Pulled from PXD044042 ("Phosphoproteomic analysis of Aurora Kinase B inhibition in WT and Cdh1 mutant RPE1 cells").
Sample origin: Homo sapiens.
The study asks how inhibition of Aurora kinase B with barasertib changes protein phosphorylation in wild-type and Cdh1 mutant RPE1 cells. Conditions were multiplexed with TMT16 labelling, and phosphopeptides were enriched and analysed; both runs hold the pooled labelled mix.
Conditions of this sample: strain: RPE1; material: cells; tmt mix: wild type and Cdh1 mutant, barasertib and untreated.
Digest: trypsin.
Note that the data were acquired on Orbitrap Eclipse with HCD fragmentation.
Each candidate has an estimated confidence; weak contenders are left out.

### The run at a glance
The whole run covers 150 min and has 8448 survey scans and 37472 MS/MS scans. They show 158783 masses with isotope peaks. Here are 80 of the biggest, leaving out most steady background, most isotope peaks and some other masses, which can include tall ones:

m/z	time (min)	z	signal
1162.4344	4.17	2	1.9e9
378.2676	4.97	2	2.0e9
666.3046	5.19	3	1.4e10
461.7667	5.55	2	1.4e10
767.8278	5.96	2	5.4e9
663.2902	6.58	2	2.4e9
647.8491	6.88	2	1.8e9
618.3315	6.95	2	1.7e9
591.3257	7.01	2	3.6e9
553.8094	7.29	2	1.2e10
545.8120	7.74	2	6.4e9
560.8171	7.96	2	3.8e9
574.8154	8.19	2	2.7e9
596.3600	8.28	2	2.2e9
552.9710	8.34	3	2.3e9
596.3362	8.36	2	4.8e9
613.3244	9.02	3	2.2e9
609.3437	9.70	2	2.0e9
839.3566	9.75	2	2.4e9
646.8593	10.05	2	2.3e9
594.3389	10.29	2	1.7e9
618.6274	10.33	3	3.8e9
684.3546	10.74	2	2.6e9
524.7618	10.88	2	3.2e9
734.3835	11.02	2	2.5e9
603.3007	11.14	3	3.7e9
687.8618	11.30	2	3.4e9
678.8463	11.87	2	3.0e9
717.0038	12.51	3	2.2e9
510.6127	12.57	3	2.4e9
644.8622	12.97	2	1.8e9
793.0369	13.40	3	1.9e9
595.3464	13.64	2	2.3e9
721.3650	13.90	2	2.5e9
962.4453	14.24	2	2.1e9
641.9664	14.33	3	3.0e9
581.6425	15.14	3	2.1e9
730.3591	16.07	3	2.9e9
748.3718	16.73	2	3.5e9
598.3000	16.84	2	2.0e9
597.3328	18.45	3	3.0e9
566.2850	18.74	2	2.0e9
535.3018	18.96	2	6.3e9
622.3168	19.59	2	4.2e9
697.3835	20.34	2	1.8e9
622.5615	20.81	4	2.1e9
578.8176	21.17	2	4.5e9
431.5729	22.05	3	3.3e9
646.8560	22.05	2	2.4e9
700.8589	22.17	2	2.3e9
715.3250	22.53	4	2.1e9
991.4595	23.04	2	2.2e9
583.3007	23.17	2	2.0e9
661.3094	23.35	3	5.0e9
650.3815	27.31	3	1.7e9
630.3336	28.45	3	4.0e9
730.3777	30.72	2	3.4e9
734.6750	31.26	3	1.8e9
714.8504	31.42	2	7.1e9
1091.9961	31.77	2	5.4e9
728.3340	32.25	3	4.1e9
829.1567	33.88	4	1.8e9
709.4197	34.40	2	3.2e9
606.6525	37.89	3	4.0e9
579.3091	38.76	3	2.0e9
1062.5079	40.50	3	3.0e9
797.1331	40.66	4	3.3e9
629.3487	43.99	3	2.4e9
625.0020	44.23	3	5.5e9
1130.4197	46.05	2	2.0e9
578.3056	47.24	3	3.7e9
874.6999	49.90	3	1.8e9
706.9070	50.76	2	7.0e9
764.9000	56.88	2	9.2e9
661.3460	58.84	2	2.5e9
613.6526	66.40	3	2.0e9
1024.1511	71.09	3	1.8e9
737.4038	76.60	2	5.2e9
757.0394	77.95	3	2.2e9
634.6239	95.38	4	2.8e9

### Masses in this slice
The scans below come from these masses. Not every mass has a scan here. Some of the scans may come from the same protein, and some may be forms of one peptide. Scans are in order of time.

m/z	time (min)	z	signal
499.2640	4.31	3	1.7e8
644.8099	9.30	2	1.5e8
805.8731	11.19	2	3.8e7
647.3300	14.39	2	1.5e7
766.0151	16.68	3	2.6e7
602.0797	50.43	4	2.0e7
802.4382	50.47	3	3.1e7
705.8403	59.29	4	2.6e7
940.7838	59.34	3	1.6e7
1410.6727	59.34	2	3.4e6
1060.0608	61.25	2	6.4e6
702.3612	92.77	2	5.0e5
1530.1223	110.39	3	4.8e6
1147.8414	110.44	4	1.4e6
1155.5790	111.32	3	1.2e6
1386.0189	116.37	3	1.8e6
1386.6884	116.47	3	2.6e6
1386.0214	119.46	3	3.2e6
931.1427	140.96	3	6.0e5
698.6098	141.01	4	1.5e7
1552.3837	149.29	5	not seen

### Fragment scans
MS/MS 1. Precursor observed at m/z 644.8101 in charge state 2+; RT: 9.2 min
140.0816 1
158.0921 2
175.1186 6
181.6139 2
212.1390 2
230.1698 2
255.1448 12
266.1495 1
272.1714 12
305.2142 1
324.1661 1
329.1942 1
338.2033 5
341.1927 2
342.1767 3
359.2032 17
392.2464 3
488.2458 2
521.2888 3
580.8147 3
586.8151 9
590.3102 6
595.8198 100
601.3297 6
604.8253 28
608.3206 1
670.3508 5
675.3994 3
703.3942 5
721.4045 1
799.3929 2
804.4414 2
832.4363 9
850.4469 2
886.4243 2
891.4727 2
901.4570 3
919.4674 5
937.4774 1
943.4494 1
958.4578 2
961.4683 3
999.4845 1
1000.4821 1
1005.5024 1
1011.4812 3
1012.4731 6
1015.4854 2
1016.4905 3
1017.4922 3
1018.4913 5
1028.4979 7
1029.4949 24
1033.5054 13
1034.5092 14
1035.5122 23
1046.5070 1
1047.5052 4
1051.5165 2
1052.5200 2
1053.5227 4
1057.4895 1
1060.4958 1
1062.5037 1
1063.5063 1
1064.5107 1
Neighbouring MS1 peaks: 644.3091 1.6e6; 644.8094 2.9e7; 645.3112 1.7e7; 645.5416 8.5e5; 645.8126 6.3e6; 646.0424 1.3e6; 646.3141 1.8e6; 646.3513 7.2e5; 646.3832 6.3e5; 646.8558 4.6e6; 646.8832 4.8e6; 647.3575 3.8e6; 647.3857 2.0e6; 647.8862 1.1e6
Peptide: (+304.21)-SES(+79.97)LESPR
Estimated probability: 98%
Protein: Rho guanine nucleotide exchange factor 2 (ARHGEF2, Q92974)
Peak annotations: y1 at 175.1186, y2 at 272.1714, y3 at 359.2032, y4 at 488.2458, y5 at 601.3297, b1 at 392.2464, b2 at 521.2888, y1-17 at 158.0921, y2-17 at 255.1448, y3-18 at 341.1927, y3-17 at 342.1767, y6-98 at 670.3508, y7-98 at 799.3929, b3-98 at 590.3102, b4-98 at 703.3942, b5-98 at 832.4363, b6-98 at 919.4674, precursor-98^2 at 595.8198, tag ion at 305.2142

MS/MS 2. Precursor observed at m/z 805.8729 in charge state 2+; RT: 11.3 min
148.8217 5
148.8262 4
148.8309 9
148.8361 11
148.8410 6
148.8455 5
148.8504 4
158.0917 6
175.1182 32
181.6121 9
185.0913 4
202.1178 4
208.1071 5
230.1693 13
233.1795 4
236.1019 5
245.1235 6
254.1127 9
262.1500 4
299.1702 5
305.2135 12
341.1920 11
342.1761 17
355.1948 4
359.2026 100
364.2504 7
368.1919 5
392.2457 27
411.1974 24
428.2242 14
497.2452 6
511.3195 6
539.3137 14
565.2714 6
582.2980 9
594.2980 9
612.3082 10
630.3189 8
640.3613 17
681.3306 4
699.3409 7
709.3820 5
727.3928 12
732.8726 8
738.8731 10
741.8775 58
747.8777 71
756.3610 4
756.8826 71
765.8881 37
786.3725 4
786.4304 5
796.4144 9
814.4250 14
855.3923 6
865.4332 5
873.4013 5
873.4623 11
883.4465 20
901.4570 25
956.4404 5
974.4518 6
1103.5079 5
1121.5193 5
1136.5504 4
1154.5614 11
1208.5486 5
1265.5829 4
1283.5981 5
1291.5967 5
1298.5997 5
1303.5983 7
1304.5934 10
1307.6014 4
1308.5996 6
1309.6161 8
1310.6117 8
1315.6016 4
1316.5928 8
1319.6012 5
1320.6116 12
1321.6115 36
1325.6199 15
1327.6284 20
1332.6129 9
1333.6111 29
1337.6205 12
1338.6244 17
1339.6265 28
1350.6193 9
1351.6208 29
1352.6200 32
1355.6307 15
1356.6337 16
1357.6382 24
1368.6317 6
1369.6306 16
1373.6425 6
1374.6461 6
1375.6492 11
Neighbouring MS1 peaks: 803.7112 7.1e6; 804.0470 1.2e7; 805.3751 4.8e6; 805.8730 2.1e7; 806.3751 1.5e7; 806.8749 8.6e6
Peptide: (+304.21)-SFTSSSPSS(+79.97)PSR
Estimated probability: 95%
Protein: Sorbin and SH3 domain-containing protein 2 (SORBS2, O94875)
Peak annotations: y1 at 175.1182, y2 at 262.1500, y3 at 359.2026, b1 at 392.2457, b2 at 539.3137, b3 at 640.3613, b4 at 727.3928, b5 at 814.4250, b6 at 901.4570, y1-17 at 158.0917, y2-17 at 245.1235, y3-18 at 341.1920, y3-17 at 342.1761, y4-98 at 428.2242, y6-98 at 612.3082, y7-98 at 699.3409, y8-98 at 786.3725, y9-98 at 873.4013, y10-98 at 974.4518, y11-98 at 1121.5193, b4-18 at 709.3820, b5-18 at 796.4144, b6-18 at 883.4465, b9-98 at 1154.5614, a1 at 364.2504, a2 at 511.3195, a5 at 786.4304, a6 at 873.4623, precursor-98^2 at 756.8826, tag ion at 305.2135

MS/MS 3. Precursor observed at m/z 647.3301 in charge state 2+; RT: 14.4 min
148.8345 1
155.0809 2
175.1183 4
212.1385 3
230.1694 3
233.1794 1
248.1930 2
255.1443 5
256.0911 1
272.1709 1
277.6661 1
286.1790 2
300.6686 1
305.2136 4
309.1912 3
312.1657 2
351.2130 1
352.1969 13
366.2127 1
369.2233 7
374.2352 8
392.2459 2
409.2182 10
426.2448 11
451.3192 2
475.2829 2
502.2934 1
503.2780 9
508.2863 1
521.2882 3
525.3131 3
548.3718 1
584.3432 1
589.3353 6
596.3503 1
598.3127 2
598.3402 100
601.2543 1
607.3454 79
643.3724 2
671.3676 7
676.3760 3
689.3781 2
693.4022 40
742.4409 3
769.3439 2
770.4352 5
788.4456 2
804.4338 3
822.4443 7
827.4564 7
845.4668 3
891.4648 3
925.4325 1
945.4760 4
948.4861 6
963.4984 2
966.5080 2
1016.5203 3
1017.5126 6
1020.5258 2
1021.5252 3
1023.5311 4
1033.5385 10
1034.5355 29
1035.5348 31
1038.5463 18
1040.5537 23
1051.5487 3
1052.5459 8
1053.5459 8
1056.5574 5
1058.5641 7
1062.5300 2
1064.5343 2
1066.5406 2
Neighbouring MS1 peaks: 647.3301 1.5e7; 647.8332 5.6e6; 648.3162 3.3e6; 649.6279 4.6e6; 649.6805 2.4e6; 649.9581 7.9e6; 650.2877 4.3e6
Peptide: (+304.21)-S(+79.97)EPAVGPPR
Estimated probability: 99%
Protein: Sorbin and SH3 domain-containing protein 2 (SORBS2, O94875)
Peak annotations: y1 at 175.1183, y2 at 272.1709, y3 at 369.2233, y4 at 426.2448, y5 at 525.3131, y6 at 596.3503, y7 at 693.4022, y8 at 822.4443, b2 at 601.2543, b4 at 769.3439, b6 at 925.4325, y2-17 at 255.1443, y3-18 at 351.2130, y3-17 at 352.1969, y4-17 at 409.2182, y5-17 at 508.2863, y7-17 at 676.3760, y8-18 at 804.4338, b2-98 at 503.2780, b4-98 at 671.3676, b5-98 at 770.4352, b6-98 at 827.4564, precursor-98^2 at 598.3402, int. GP at 155.0809, tag ion at 305.2136

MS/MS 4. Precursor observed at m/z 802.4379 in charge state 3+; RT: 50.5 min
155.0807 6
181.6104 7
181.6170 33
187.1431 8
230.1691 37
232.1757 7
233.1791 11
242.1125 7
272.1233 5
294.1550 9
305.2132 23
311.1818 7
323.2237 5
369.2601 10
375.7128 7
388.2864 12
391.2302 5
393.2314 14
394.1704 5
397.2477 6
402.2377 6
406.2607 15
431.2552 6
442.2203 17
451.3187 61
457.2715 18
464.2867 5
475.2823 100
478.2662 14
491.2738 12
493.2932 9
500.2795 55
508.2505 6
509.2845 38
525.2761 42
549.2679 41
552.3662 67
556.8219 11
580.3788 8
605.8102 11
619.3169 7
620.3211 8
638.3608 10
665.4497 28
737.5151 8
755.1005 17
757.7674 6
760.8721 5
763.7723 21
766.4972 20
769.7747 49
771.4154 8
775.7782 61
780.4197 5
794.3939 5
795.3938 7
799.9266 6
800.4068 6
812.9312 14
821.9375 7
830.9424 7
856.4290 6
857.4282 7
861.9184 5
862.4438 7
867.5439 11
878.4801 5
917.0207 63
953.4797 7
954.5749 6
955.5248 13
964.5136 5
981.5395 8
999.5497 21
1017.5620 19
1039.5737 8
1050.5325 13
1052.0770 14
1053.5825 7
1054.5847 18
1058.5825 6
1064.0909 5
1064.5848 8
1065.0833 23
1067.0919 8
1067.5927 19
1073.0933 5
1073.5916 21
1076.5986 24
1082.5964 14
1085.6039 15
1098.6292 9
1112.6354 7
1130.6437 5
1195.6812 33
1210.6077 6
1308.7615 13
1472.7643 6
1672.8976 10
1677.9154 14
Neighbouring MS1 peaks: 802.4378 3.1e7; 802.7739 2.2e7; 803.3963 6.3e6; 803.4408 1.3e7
Peptide: (+304.21)-TS(+79.97)PGRVDLPGSSTTLTK(+304.21)
Estimated probability: 99%
Protein: Sorbin and SH3 domain-containing protein 2 (SORBS2, O94875)
Peak annotations: y1 at 451.3187, y2 at 552.3662, y3 at 665.4497, y4 at 766.4972, y5 at 867.5439, y6 at 954.5749, y8 at 1098.6292, y9 at 1195.6812, y10 at 1308.7615, y15^2 at 917.0207, b1 at 406.2607, b5^2 at 442.2203, b7^2 at 549.2679, b8 at 1210.6077, b8^2 at 605.8102, b2-98 at 475.2823, b5-98^2 at 393.2314, b7-98 at 999.5497, b7-98^2 at 500.2795, b8-98 at 1112.6354, b8-98^2 at 556.8219, b12-18^2 at 760.8721, b13-98^2 at 771.4154, b14-98^2 at 821.9375, b14-18^2 at 861.9184, b15-98^2 at 878.4801, precursor-98^3 at 769.7747, int. PG at 155.0807, int. PGS at 242.1125, int. PGR at 311.1818, int. PGRVD at 525.2761, int. PGRVDL at 638.3608, tag ion at 305.2132

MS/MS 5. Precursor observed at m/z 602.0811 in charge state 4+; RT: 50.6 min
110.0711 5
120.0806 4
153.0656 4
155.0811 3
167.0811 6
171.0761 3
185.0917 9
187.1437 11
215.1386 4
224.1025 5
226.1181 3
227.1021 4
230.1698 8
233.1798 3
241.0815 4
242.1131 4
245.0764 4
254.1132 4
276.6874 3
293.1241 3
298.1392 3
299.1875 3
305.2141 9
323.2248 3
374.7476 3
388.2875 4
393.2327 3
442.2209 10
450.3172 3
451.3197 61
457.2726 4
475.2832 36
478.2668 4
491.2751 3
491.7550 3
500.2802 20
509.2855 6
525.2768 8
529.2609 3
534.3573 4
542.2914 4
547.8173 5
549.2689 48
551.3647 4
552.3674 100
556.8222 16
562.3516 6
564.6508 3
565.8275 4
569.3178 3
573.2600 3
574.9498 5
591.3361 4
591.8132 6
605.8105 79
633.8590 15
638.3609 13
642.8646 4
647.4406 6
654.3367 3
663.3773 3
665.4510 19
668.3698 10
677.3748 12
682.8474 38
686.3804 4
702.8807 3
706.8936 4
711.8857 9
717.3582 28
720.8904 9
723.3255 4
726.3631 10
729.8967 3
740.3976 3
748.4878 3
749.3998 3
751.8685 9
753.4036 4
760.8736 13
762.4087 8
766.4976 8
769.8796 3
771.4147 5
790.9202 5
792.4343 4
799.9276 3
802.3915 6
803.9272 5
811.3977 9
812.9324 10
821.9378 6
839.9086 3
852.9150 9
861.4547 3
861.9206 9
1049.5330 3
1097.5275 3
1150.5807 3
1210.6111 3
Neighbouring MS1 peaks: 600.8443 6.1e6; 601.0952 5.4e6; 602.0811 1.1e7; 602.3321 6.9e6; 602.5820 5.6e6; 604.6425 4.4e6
The same neutral mass as scan 4, in a different charge state and at about the same time. Shared peaks include that scan's b5^2, b7^2, b8, b8^2, y1, y2, y3 and y4.
Peptide: (+304.21)-TS(+79.97)PGRVDLPGSSTTLTK(+304.21)
Estimated probability: 80%
Competing matches: (+304.21)-T(+79.97)SPGRVDLPGSSTTLTK(+304.21) (20%)
Protein: Sorbin and SH3 domain-containing protein 2 (SORBS2, O94875)
Peak annotations for the first candidate: y1 at 451.3197, y2 at 552.3674, y2^2 at 276.6874, y3 at 665.4510, y4 at 766.4976, b2 at 573.2600, b5^2 at 442.2209, b6^2 at 491.7550, b7 at 1097.5275, b7^2 at 549.2689, b8 at 1210.6111, b8^2 at 605.8105, b9^2 at 654.3367, b10^2 at 682.8474, b11^2 at 726.3631, b12^2 at 769.8796, y2-18 at 534.3573, y3-18 at 647.4406, y4-18 at 748.4878, y4-18^2 at 374.7476, b2-98 at 475.2832, b5-98^2 at 393.2327, b7-98^2 at 500.2802, b8-98^2 at 556.8222, b10-98^2 at 633.8590, b11-98^2 at 677.3748, b11-18^2 at 717.3582, b12-98^2 at 720.8904, b12-18^2 at 760.8736, b13-98^2 at 771.4147, b13-18^2 at 811.3977, b14-98^2 at 821.9378, b14-18^2 at 861.9206, int. PG at 155.0811, int. TL-28 at 187.1437, int. TL at 215.1386, int. PGS-18 at 224.1025, int. PGS at 242.1131, int. PGRVD at 525.2768, int. PGRVDL at 638.3609, tag ion at 305.2141

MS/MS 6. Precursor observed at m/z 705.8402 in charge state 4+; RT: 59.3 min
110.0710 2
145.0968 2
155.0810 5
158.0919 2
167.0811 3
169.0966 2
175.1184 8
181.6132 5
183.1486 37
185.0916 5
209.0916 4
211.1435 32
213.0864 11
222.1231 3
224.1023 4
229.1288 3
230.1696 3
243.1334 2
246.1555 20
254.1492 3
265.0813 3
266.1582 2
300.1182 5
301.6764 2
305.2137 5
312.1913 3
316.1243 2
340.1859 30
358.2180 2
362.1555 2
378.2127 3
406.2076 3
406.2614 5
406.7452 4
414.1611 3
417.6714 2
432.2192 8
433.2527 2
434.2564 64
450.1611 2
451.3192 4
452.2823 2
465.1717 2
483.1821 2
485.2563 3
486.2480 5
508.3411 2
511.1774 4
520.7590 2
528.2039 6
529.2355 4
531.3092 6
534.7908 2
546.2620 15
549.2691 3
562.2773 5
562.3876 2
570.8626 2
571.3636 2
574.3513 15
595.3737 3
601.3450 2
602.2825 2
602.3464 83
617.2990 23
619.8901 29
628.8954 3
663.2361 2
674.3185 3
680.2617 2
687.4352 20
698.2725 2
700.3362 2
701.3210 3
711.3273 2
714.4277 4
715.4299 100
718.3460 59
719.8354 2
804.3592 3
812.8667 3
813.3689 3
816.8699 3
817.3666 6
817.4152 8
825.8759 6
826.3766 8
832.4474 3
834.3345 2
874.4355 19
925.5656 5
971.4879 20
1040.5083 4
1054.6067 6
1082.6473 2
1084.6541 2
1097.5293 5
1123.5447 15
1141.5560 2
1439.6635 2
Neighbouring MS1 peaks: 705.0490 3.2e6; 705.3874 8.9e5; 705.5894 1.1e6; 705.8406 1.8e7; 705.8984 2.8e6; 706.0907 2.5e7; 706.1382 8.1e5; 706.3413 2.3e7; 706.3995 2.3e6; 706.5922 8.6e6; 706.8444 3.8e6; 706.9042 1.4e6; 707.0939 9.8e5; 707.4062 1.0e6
Peptide: (+304.21)-EPALPLEPDSGGNTS(+79.97)PGVTANGEAR
Estimated probability: 95%
Protein: Rho guanine nucleotide exchange factor 2 (ARHGEF2, Q92974)
Peak annotations: y1 at 175.1184, y2 at 246.1555, y4 at 432.2192, y5 at 546.2620, y6 at 617.2990, y7 at 718.3460, y8 at 817.4152, y9 at 874.4355, y10 at 971.4879, y10^2 at 486.2480, b1 at 434.2564, b2 at 531.3092, b3 at 602.3464, b4 at 715.4299, b6 at 925.5656, b7 at 1054.6067, y1-17 at 158.0919, y2-17 at 229.1288, y5-17 at 529.2355, y7-18 at 700.3362, y7-17 at 701.3210, y11-98 at 1040.5083, y11-98^2 at 520.7590, y12-98 at 1141.5560, a1 at 406.2614, a3 at 574.3513, a4 at 687.4352, int. PG at 155.0810, int. PA at 169.0966, int. LP-28 at 183.1486, int. PD-28 at 185.0916, int. LP at 211.1435, int. PD at 213.0864, int. LE at 243.1334, int. PGV at 254.1492, int. PDS at 300.1182, int. SGGN at 316.1243, int. PLE at 340.1859, int. PDSGG at 414.1611, int. PDSGGN at 528.2039, tag ion at 305.2137

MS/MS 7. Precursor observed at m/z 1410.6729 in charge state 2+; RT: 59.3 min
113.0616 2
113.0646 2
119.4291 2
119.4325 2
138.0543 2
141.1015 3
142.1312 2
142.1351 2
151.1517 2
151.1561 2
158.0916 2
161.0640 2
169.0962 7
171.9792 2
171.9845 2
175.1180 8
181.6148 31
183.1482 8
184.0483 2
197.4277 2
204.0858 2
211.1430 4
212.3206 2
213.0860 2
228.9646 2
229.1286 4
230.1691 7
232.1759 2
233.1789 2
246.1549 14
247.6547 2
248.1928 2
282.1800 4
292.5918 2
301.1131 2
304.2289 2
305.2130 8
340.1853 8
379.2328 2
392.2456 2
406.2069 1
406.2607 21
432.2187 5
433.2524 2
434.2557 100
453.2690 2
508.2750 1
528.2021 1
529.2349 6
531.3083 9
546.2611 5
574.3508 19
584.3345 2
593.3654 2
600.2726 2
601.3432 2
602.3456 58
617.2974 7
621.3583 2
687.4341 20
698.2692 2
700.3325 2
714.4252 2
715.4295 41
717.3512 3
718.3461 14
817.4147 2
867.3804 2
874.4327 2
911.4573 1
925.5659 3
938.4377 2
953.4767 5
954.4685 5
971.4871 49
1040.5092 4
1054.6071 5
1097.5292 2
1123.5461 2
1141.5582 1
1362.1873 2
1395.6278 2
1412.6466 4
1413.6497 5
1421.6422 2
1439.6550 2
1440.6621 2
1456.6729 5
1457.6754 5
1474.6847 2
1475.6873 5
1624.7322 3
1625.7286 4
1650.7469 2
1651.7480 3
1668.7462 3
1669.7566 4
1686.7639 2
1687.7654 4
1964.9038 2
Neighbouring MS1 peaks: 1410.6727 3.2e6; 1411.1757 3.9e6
Same neutral mass as scan 6, in a different charge state and at about the same time. The peaks in common include scan 6's y2, y4, y5, y6, y7, y8, y9 and y10.
Peptide: (+304.21)-EPALPLEPDSGGNTS(+79.97)PGVTANGEAR
Estimated probability: 95%
Protein: Rho guanine nucleotide exchange factor 2 (ARHGEF2, Q92974)
Peak annotations: y1 at 175.1180, y2 at 246.1549, y4 at 432.2187, y5 at 546.2611, y6 at 617.2974, y7 at 718.3461, y8 at 817.4147, y9 at 874.4327, y10 at 971.4871, b1 at 434.2557, b2 at 531.3083, b3 at 602.3456, b4 at 715.4295, b6 at 925.5659, b7 at 1054.6071, y1-17 at 158.0916, y2-17 at 229.1286, y5-17 at 529.2349, y6-17 at 600.2726, y7-18 at 700.3325, y10-18 at 953.4767, y10-17 at 954.4685, y11-98 at 1040.5092, y12-98 at 1141.5582, y16-98 at 1456.6729, y18-98 at 1668.7462, b3-18 at 584.3345, a1 at 406.2607, a3 at 574.3508, a4 at 687.4341, int. PA-28 at 141.1015, int. PA at 169.0962, int. LP-28 at 183.1482, int. LP at 211.1430, int. PD at 213.0860, int. PAL at 282.1800, int. NGE at 301.1131, int. PLE at 340.1853, int. PALP at 379.2328, int. LPLE at 453.2690, int. PDSGGN at 528.2021, int. PALPLE at 621.3583, tag ion at 305.2130, y16-98 isotope at 1457.6754, y18-98 isotope at 1669.7566

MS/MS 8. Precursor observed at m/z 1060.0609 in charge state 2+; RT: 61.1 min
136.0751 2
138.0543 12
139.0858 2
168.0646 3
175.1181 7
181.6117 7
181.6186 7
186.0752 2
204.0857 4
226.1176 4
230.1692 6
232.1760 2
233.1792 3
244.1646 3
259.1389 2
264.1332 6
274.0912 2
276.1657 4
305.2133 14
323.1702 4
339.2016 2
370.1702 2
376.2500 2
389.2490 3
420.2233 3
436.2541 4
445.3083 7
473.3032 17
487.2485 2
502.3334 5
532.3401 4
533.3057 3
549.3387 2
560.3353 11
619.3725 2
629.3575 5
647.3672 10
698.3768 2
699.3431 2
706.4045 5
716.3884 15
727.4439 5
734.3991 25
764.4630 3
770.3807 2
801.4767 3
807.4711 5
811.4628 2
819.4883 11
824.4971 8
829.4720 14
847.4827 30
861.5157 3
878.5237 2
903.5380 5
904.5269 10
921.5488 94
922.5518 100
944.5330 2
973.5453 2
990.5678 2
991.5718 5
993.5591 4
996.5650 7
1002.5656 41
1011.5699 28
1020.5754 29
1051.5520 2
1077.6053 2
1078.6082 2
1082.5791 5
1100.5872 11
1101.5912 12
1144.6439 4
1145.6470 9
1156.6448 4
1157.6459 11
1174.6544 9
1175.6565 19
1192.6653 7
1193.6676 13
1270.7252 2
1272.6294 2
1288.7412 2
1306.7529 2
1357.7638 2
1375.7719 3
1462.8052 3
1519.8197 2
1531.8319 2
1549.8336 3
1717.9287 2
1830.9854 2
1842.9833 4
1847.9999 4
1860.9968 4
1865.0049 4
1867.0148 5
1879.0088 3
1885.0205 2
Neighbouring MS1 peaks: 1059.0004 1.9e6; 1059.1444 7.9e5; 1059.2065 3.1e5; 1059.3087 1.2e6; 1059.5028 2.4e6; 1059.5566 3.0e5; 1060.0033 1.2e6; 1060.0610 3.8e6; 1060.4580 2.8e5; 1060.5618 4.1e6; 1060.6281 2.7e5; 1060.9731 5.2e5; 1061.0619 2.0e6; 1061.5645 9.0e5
Peptide: no confident match

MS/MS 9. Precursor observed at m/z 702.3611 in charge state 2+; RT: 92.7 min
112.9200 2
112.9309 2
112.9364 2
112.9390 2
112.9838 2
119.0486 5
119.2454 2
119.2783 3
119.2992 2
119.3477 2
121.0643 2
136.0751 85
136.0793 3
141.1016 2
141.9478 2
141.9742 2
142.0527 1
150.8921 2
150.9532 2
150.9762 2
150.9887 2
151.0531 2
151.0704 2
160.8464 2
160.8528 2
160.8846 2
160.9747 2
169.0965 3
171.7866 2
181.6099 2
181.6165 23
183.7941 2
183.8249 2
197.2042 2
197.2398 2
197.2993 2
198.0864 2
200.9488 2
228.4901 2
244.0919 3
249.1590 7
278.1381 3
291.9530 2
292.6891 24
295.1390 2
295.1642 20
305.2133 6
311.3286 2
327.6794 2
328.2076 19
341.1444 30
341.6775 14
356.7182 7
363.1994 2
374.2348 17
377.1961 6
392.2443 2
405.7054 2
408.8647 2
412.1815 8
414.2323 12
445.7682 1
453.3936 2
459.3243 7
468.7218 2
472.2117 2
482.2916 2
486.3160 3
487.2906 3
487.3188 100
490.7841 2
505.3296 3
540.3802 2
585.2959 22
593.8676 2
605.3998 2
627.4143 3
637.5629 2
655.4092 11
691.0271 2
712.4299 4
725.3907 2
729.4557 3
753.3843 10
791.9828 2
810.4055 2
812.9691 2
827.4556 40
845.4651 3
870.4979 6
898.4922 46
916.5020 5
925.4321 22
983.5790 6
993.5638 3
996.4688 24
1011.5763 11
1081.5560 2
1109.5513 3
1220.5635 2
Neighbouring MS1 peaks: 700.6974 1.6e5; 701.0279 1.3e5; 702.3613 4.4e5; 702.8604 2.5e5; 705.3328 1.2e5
Peptide: (+304.21)-S(+79.97)LPAGDALYL
Estimated probability: 99%
Protein: Rho guanine nucleotide exchange factor 2 (ARHGEF2, Q92974)
Peak annotations: y2 at 295.1642, b1 at 472.2117, b2 at 585.2959, b4 at 753.3843, b5 at 810.4055, b6 at 925.4321, b7 at 996.4688, b8 at 1109.5513, b2-98 at 487.3188, b4-98 at 655.4092, b5-98 at 712.4299, b6-98 at 827.4556, b7-98 at 898.4922, b8-98 at 1011.5763, a4 at 725.3907, a8 at 1081.5560, int. PA-28 at 141.1016, int. PA at 169.0965, int. AGD at 244.0919, int. PAGD at 341.1444, int. PAGDA at 412.1815, Y immonium at 136.0751, tag ion at 305.2133

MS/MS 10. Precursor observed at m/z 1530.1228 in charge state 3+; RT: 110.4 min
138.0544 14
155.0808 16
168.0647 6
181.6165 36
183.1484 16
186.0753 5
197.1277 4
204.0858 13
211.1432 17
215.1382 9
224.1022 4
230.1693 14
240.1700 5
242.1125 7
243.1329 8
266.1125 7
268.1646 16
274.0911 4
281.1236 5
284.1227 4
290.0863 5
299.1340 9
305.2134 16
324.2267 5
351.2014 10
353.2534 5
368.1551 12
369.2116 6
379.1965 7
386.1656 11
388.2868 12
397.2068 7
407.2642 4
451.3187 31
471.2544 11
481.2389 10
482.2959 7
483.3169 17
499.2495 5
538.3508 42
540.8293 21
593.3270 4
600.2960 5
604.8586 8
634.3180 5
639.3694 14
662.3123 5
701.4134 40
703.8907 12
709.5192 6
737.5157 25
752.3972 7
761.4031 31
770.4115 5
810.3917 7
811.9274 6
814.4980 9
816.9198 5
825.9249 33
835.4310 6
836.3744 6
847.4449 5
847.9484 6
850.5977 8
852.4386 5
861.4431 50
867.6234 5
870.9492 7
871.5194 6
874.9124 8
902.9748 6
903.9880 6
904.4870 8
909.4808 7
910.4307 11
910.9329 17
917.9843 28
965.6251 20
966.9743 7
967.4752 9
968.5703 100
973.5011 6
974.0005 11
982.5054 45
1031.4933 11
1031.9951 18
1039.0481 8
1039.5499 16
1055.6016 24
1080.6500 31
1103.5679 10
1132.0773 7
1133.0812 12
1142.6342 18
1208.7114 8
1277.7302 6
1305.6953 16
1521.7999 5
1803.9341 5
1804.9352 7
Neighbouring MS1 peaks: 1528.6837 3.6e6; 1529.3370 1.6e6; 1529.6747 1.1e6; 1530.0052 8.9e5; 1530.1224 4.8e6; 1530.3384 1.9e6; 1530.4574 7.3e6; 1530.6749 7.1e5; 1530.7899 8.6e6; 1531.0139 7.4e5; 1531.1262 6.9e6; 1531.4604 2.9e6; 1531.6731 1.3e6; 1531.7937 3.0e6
Peptide: (+304.21)-K(+304.21)LDDQS(+79.97)EDEALELEGPLITPGSGSIYSSPGLYSK(+304.21)
Estimated probability: 99%
Protein: Fermitin family homolog 2 (FERMT2, Q96AC1)
Peak annotations: y1 at 451.3187, y2 at 538.3508, y3 at 701.4134, y4 at 814.4980, y5 at 871.5194, y6 at 968.5703, y7 at 1055.6016, y8 at 1142.6342, y9 at 1305.6953, y15 at 1803.9341, b1 at 737.5157, b2 at 850.5977, b3 at 965.6251, b3^2 at 483.3169, b4 at 1080.6500, b4^2 at 540.8293, b5 at 1208.7114, b5^2 at 604.8586, b8^2 at 810.3917, b9^2 at 874.9124, b10^2 at 910.4307, b11^2 at 966.9743, b12^2 at 1031.4933, y13-17^2 at 816.9198, b6-98 at 1277.7302, b6-98^2 at 639.3694, b7-98^2 at 703.8907, b8-98 at 1521.7999, b8-98^2 at 761.4031, b9-98^2 at 825.9249, b10-98^2 at 861.4431, b11-98^2 at 917.9843, b12-98^2 at 982.5054, b13-98^2 at 1039.0481, b14-98^2 at 1103.5679, b15-98^2 at 1132.0773, a1 at 709.5192, int. GP at 155.0808, int. PL-28 at 183.1484, int. IT-18 at 197.1277, int. PL at 211.1432, int. IT at 215.1382, int. PGS-18 at 224.1022, int. PGS at 242.1125, int. LE at 243.1329, int. EGP-18 at 266.1125, int. GPL at 268.1646, int. EGP at 284.1227, int. PGSG at 299.1340, int. PLI at 324.2267, int. ITPG at 369.2116, int. PGSGS at 386.1656, int. LEGP at 397.2068, int. PGSGSI at 499.2495, tag ion at 305.2134, b10^2 isotope at 910.9329, b11^2 isotope at 967.4752, b12^2 isotope at 1031.9951, b13-98^2 isotope at 1039.5499, y15 isotope at 1804.9352

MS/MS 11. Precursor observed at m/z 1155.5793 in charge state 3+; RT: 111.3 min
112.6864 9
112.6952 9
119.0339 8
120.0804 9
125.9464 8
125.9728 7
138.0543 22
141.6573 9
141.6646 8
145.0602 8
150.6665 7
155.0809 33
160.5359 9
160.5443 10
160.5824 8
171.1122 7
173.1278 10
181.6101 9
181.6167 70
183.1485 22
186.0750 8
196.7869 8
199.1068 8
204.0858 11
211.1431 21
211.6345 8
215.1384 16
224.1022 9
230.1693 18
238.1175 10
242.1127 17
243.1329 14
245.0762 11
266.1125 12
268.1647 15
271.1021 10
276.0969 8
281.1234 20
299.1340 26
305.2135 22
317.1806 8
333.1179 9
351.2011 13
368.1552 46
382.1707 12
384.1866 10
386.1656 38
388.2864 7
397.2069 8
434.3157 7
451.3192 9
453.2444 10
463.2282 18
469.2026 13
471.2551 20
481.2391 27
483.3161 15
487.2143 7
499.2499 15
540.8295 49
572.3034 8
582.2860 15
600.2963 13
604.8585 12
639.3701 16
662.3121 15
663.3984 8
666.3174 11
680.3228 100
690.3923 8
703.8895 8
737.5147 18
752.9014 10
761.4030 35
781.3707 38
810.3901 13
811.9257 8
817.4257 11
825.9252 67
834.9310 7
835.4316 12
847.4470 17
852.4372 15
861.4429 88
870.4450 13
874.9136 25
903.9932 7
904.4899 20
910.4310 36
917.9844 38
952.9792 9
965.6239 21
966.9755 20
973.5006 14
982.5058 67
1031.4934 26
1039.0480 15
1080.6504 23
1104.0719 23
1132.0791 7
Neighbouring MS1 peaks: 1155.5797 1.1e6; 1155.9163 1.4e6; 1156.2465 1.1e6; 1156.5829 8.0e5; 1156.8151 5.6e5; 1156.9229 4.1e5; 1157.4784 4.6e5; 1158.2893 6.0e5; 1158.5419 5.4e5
Against scan 10, this peptide measures about 1123.63 Da lighter. Shared peaks include scan 10's b4, b4^2, b5^2, b8^2, b9^2, b10^2, b11^2 and b12^2.
Peptide: (+304.21)-K(+304.21)LDDQS(+79.97)EDEALELEGPLITPGSGSIY
Estimated probability: 99%
Protein: Fermitin family homolog 2 (FERMT2, Q96AC1)
Peak annotations: y7 at 680.3228, y8 at 781.3707, b1 at 737.5147, b3 at 965.6239, b3^2 at 483.3161, b4 at 1080.6504, b4^2 at 540.8295, b5^2 at 604.8585, b8^2 at 810.3901, b9^2 at 874.9136, b10^2 at 910.4310, b11^2 at 966.9755, b12^2 at 1031.4934, y7-18 at 662.3121, b6-98^2 at 639.3701, b7-98^2 at 703.8895, b8-98^2 at 761.4030, b9-98^2 at 825.9252, b10-98^2 at 861.4429, b11-98^2 at 917.9844, b12-98^2 at 982.5058, b13-98^2 at 1039.0480, b15-98^2 at 1132.0791, int. GS at 145.0602, int. GP at 155.0809, int. TP-28 at 171.1122, int. PL-28 at 183.1485, int. TP at 199.1068, int. PL at 211.1431, int. IT at 215.1384, int. PGS-18 at 224.1022, int. PGS at 242.1127, int. LE at 243.1329, int. ED at 245.0762, int. GPL at 268.1647, int. PGSG at 299.1340, int. PGSGS at 386.1656, int. LEGP at 397.2069, int. PGSGSI at 499.2499, tag ion at 305.2135

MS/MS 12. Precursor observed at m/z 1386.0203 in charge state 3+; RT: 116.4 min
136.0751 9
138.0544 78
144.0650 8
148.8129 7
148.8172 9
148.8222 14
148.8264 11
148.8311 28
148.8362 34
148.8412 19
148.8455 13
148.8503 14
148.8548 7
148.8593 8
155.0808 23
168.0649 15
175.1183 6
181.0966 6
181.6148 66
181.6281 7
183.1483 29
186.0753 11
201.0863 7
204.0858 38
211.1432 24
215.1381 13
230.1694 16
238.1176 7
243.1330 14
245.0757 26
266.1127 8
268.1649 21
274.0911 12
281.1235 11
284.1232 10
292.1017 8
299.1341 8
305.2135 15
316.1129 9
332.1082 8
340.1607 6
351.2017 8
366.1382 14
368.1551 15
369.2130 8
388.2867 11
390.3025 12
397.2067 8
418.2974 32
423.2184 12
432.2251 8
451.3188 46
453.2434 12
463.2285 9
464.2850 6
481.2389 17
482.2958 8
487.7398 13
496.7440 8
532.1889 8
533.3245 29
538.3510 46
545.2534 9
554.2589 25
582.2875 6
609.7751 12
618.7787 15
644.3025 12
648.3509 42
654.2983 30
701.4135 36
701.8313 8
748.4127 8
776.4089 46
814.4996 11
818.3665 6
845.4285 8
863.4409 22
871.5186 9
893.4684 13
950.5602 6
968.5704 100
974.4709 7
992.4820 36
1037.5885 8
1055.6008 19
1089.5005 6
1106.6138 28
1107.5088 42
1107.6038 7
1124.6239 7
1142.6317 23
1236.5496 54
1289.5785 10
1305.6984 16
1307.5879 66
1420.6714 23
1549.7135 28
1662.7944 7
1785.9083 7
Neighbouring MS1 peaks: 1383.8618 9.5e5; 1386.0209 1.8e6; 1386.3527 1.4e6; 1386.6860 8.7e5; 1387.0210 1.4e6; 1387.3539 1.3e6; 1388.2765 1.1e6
Peptide: (+304.21)-LDDQSEDEALELEGPLITPGS(+79.97)GSIYSSPGLYSK(+304.21)
Estimated probability: 45%
Competing matches: (+304.21)-LDDQSEDEALELEGPLITPGSGS(+79.97)IYSSPGLYSK(+304.21) (45%)
Protein: Fermitin family homolog 2 (FERMT2, Q96AC1)
Peak annotations for the first candidate: y1 at 451.3188, y2 at 538.3510, y3 at 701.4135, y4 at 814.4996, y5 at 871.5186, y6 at 968.5704, y7 at 1055.6008, y8 at 1142.6317, y9 at 1305.6984, b1 at 418.2974, b2 at 533.3245, b3 at 648.3509, b4 at 776.4089, b5 at 863.4409, b6 at 992.4820, b7 at 1107.5088, b8 at 1236.5496, b9 at 1307.5879, b10 at 1420.6714, b11 at 1549.7135, b12 at 1662.7944, y6-18 at 950.5602, y7-18 at 1037.5885, y8-18 at 1124.6239, y15-98^2 at 893.4684, b5-18 at 845.4285, b6-18 at 974.4709, b7-18 at 1089.5005, b9-18 at 1289.5785, a1 at 390.3025, a4 at 748.4127, int. GP at 155.0808, int. PL-28 at 183.1483, int. EA at 201.0863, int. PL at 211.1432, int. IT at 215.1381, int. LE at 243.1330, int. ED at 245.0757, int. EGP-18 at 266.1127, int. GPL at 268.1649, int. EGP at 284.1232, int. DEA at 316.1129, int. SED at 332.1082, int. ITPG at 369.2130, int. LEGP at 397.2067, Y immonium at 136.0751, tag ion at 305.2135

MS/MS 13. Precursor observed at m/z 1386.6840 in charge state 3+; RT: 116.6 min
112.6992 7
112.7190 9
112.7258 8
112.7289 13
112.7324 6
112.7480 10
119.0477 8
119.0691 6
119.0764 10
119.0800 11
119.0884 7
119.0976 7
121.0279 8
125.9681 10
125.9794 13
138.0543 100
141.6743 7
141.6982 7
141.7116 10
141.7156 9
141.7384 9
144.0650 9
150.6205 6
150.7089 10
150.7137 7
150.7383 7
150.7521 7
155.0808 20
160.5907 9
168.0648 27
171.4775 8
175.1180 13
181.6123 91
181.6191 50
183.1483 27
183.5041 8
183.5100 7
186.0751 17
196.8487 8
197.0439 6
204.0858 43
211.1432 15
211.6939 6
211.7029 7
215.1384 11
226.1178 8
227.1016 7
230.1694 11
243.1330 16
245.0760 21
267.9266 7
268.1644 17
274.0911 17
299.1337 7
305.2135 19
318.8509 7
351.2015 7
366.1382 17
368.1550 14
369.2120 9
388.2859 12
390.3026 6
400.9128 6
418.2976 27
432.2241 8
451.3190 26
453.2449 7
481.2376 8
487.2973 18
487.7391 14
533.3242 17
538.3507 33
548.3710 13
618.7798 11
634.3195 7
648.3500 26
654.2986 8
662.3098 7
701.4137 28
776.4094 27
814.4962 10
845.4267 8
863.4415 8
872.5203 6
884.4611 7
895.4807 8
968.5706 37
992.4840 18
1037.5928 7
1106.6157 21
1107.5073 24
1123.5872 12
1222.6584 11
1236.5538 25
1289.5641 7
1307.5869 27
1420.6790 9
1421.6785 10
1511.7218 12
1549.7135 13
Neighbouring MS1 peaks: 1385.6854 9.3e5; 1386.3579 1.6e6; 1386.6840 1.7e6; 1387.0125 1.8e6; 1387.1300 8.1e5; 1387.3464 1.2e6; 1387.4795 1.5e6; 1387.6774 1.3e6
Peptide: (+304.21)-LDDQSEDEALELEGPLITPGSGSIYSS(+79.97)PGLYSK(+304.21) as its M+2 isotope
Estimated probability: 90%
Protein: Fermitin family homolog 2 (FERMT2, Q96AC1)
Peak annotations: y1 at 451.3190, y2 at 538.3507, y3 at 701.4137, y4 at 814.4962, y6 at 968.5706, b1 at 418.2976, b2 at 533.3242, b3 at 648.3500, b4 at 776.4094, b5 at 863.4415, b6 at 992.4840, b7 at 1107.5073, b8 at 1236.5538, b9 at 1307.5869, b10 at 1420.6790, b11 at 1549.7135, y7-98 at 1037.5928, b5-18 at 845.4267, a1 at 390.3026, int. GPL at 268.1644, int. PGSG at 299.1337, int. ITPG at 369.2120, tag ion at 305.2135, b10 isotope at 1421.6785

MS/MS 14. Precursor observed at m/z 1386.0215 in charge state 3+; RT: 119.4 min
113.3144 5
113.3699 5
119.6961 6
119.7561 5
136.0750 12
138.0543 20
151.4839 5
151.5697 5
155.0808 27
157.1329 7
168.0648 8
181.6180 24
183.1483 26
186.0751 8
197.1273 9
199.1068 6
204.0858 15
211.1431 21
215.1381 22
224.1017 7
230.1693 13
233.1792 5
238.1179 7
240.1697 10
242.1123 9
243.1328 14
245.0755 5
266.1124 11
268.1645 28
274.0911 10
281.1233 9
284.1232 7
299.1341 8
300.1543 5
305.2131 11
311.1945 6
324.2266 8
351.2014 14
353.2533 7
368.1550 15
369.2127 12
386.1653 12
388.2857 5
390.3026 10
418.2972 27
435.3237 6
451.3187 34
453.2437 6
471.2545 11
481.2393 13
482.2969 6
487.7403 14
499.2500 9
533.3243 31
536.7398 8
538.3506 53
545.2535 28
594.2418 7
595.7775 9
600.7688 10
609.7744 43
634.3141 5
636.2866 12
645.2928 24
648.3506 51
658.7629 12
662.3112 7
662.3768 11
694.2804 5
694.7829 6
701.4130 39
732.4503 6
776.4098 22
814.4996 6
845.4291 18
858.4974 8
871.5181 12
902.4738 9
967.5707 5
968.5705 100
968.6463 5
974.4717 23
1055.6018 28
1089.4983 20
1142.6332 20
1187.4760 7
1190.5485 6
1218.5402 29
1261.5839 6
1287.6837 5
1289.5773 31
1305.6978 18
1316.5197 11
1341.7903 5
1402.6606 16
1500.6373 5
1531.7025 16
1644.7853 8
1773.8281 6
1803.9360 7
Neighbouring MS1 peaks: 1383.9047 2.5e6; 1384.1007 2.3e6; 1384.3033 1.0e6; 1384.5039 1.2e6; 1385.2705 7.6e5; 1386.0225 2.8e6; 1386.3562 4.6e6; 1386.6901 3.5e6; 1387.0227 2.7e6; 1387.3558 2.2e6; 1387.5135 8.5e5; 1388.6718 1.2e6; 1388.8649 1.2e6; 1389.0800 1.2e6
Against scan 10, the neutral mass is about 432.30 Da lighter. The peaks in common include that scan's y3, y4, y5, y6, y7, y8, y9 and y15. Moved by the same mass: scan 10's b2 to 418.2972 (b1 here), b3 to 533.3243 (b2 here), b4 to 648.3506 (b3 here), b5 to 776.4098 (b4 here).
Peptide: (+304.21)-LDDQS(+79.97)EDEALELEGPLITPGSGSIYSSPGLYSK(+304.21)
Estimated probability: 99%
Protein: Fermitin family homolog 2 (FERMT2, Q96AC1)
Peak annotations: y1 at 451.3187, y2 at 538.3506, y3 at 701.4130, y4 at 814.4996, y5 at 871.5181, y6 at 968.5705, y7 at 1055.6018, y8 at 1142.6332, y9 at 1305.6978, y15 at 1803.9360, y15^2 at 902.4738, b1 at 418.2972, b2 at 533.3243, b3 at 648.3506, b4 at 776.4098, b7 at 1187.4760, b8 at 1316.5197, b10 at 1500.6373, y9-18 at 1287.6837, b5-98 at 845.4291, b6-98 at 974.4717, b7-98 at 1089.4983, b8-98 at 1218.5402, b9-98 at 1289.5773, b10-98 at 1402.6606, b11-98 at 1531.7025, b12-98 at 1644.7853, b13-98 at 1773.8281, a1 at 390.3026, int. GP at 155.0808, int. PL-28 at 183.1483, int. IT-18 at 197.1273, int. TP at 199.1068, int. PL at 211.1431, int. IT at 215.1381, int. PGS-18 at 224.1017, int. PGS at 242.1123, int. LE at 243.1328, int. ED at 245.0755, int. EGP-18 at 266.1124, int. GPL at 268.1645, int. EGP at 284.1232, int. PGSG at 299.1341, int. LEG at 300.1543, int. PLI at 324.2266, int. ITPG at 369.2127, int. PGSGS at 386.1653, int. PGSGSI at 499.2500, Y immonium at 136.0750, tag ion at 305.2131

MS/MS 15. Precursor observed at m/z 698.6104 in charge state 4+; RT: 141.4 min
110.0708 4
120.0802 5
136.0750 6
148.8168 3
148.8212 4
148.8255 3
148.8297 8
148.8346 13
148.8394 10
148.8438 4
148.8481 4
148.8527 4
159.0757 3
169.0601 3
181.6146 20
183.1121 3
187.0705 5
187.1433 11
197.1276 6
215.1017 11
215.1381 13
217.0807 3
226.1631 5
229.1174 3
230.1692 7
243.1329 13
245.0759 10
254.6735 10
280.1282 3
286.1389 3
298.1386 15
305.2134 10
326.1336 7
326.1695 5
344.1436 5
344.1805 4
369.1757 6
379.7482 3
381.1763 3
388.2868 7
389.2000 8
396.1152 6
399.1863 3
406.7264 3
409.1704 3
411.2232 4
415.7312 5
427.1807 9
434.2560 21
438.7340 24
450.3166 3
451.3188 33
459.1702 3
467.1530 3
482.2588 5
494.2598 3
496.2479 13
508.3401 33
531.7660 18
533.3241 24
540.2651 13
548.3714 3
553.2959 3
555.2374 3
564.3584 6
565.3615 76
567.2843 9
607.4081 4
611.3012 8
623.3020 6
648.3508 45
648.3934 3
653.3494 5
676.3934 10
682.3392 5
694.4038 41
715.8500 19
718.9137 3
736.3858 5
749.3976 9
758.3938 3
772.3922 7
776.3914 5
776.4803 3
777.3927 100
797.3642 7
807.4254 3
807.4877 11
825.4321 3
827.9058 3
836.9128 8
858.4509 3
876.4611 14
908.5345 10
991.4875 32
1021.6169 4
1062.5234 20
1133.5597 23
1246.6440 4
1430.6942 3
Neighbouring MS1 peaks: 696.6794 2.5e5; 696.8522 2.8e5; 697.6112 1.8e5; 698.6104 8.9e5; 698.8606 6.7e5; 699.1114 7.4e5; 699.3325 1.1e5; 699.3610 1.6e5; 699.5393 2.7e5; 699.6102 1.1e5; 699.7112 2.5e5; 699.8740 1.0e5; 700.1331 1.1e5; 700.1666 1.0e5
Peptide: (+304.21)-EVDEVDAALS(+79.97)DLEITLEGGK(+304.21)
Estimated probability: 99%
Protein: Fermitin family homolog 2 (FERMT2, Q96AC1)
Peak annotations: y1 at 451.3188, y1^2 at 226.1631, y2 at 508.3401, y2^2 at 254.6735, y3 at 565.3615, y4 at 694.4038, y5 at 807.4877, y6 at 908.5345, y7 at 1021.6169, b1 at 434.2560, b2 at 533.3241, b3 at 648.3508, b4 at 777.3927, b5 at 876.4611, b6 at 991.4875, b7 at 1062.5234, b8 at 1133.5597, b9 at 1246.6440, y4-18 at 676.3934, b5-18 at 858.4509, b11-98 at 1430.6942, a4 at 749.3976, int. DA-28 at 159.0757, int. DA at 187.0705, int. IT-28 at 187.1433, int. IT-18 at 197.1276, int. VD at 215.1017, int. IT at 215.1381, int. DE-28 at 217.0807, int. EV at 229.1174, int. LE at 243.1329, int. DE at 245.0759, int. VDA at 286.1389, int. VDE-18 at 326.1336, int. EIT-18 at 326.1695, int. VDE at 344.1436, int. EIT at 344.1805, int. LS(+79.97)D at 396.1152, int. DEVD at 459.1702, int. ALS(+79.97)D at 467.1530, tag ion at 305.2134

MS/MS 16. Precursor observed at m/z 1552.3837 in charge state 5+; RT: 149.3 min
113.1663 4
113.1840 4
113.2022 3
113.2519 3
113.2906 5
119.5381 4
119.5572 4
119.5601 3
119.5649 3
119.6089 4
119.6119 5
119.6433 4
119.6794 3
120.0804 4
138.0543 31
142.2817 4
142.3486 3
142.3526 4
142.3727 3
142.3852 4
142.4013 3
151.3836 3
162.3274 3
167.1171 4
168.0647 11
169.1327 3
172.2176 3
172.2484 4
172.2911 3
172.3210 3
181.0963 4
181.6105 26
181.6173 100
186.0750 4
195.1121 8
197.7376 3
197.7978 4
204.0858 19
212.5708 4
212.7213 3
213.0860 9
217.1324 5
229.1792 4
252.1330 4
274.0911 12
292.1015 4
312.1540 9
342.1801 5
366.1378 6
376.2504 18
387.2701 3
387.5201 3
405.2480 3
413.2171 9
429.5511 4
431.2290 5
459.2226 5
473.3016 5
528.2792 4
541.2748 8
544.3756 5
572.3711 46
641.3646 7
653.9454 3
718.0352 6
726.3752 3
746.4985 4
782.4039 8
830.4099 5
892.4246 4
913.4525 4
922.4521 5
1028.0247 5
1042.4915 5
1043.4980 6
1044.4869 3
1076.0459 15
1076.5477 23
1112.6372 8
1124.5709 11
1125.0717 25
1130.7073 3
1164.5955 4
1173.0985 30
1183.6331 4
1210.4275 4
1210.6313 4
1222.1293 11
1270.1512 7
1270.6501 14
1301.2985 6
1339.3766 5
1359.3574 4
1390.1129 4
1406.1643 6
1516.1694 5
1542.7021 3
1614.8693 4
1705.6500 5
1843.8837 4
Peptide: no reliable match

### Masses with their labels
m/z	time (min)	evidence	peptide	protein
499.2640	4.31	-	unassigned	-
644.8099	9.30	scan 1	(+304.21)-SES(+79.97)LESPR	ARHGEF2
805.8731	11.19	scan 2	(+304.21)-SFTSSSPSS(+79.97)PSR	SORBS2
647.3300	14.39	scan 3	(+304.21)-S(+79.97)EPAVGPPR	SORBS2
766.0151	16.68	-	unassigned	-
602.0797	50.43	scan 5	(+304.21)-TS(+79.97)PGRVDLPGSSTTLTK(+304.21) (site uncertain)	SORBS2
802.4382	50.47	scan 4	(+304.21)-TS(+79.97)PGRVDLPGSSTTLTK(+304.21)	SORBS2
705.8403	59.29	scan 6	(+304.21)-EPALPLEPDSGGNTS(+79.97)PGVTANGEAR	ARHGEF2
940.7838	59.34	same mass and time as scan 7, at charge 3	(+304.21)-EPALPLEPDSGGNTS(+79.97)PGVTANGEAR	ARHGEF2
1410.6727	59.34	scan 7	(+304.21)-EPALPLEPDSGGNTS(+79.97)PGVTANGEAR	ARHGEF2
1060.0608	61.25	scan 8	unassigned	-
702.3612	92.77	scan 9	(+304.21)-S(+79.97)LPAGDALYL	ARHGEF2
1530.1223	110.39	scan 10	(+304.21)-K(+304.21)LDDQS(+79.97)EDEALELEGPLITPGSGSIYSSPGLYSK(+304.21)	FERMT2
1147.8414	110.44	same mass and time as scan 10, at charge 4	(+304.21)-K(+304.21)LDDQS(+79.97)EDEALELEGPLITPGSGSIYSSPGLYSK(+304.21)	FERMT2
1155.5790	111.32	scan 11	(+304.21)-K(+304.21)LDDQS(+79.97)EDEALELEGPLITPGSGSIY	FERMT2
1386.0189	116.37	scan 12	(+304.21)-LDDQSEDEALELEGPLITPGS(+79.97)GSIYSSPGLYSK(+304.21) (site uncertain)	FERMT2
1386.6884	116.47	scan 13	(+304.21)-LDDQSEDEALELEGPLITPGSGSIYSS(+79.97)PGLYSK(+304.21) as its M+2 isotope	FERMT2
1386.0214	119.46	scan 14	(+304.21)-LDDQS(+79.97)EDEALELEGPLITPGSGSIYSSPGLYSK(+304.21)	FERMT2
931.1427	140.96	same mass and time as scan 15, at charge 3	(+304.21)-EVDEVDAALS(+79.97)DLEITLEGGK(+304.21)	FERMT2
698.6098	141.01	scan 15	(+304.21)-EVDEVDAALS(+79.97)DLEITLEGGK(+304.21)	FERMT2
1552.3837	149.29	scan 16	unassigned	-

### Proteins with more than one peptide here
- Scans 1, 6, 7 and 9: 3 peptides of Rho guanine nucleotide exchange factor 2 (ARHGEF2, Q92974). These scans cover residues 643-650, 682-706 and 886-895 of its 986 residues.
- Scans 2, 3, 4 and 5: 3 peptides of Sorbin and SH3 domain-containing protein 2 (SORBS2, O94875). These scans cover residues 259-267 and 277-305 of its 1100 residues.
- Scans 10, 11, 12, 13, 14 and 15: 4 peptides of Fermitin family homolog 2 (FERMT2, Q96AC1). These scans cover residues 154-187 and 342-361 of its 680 residues.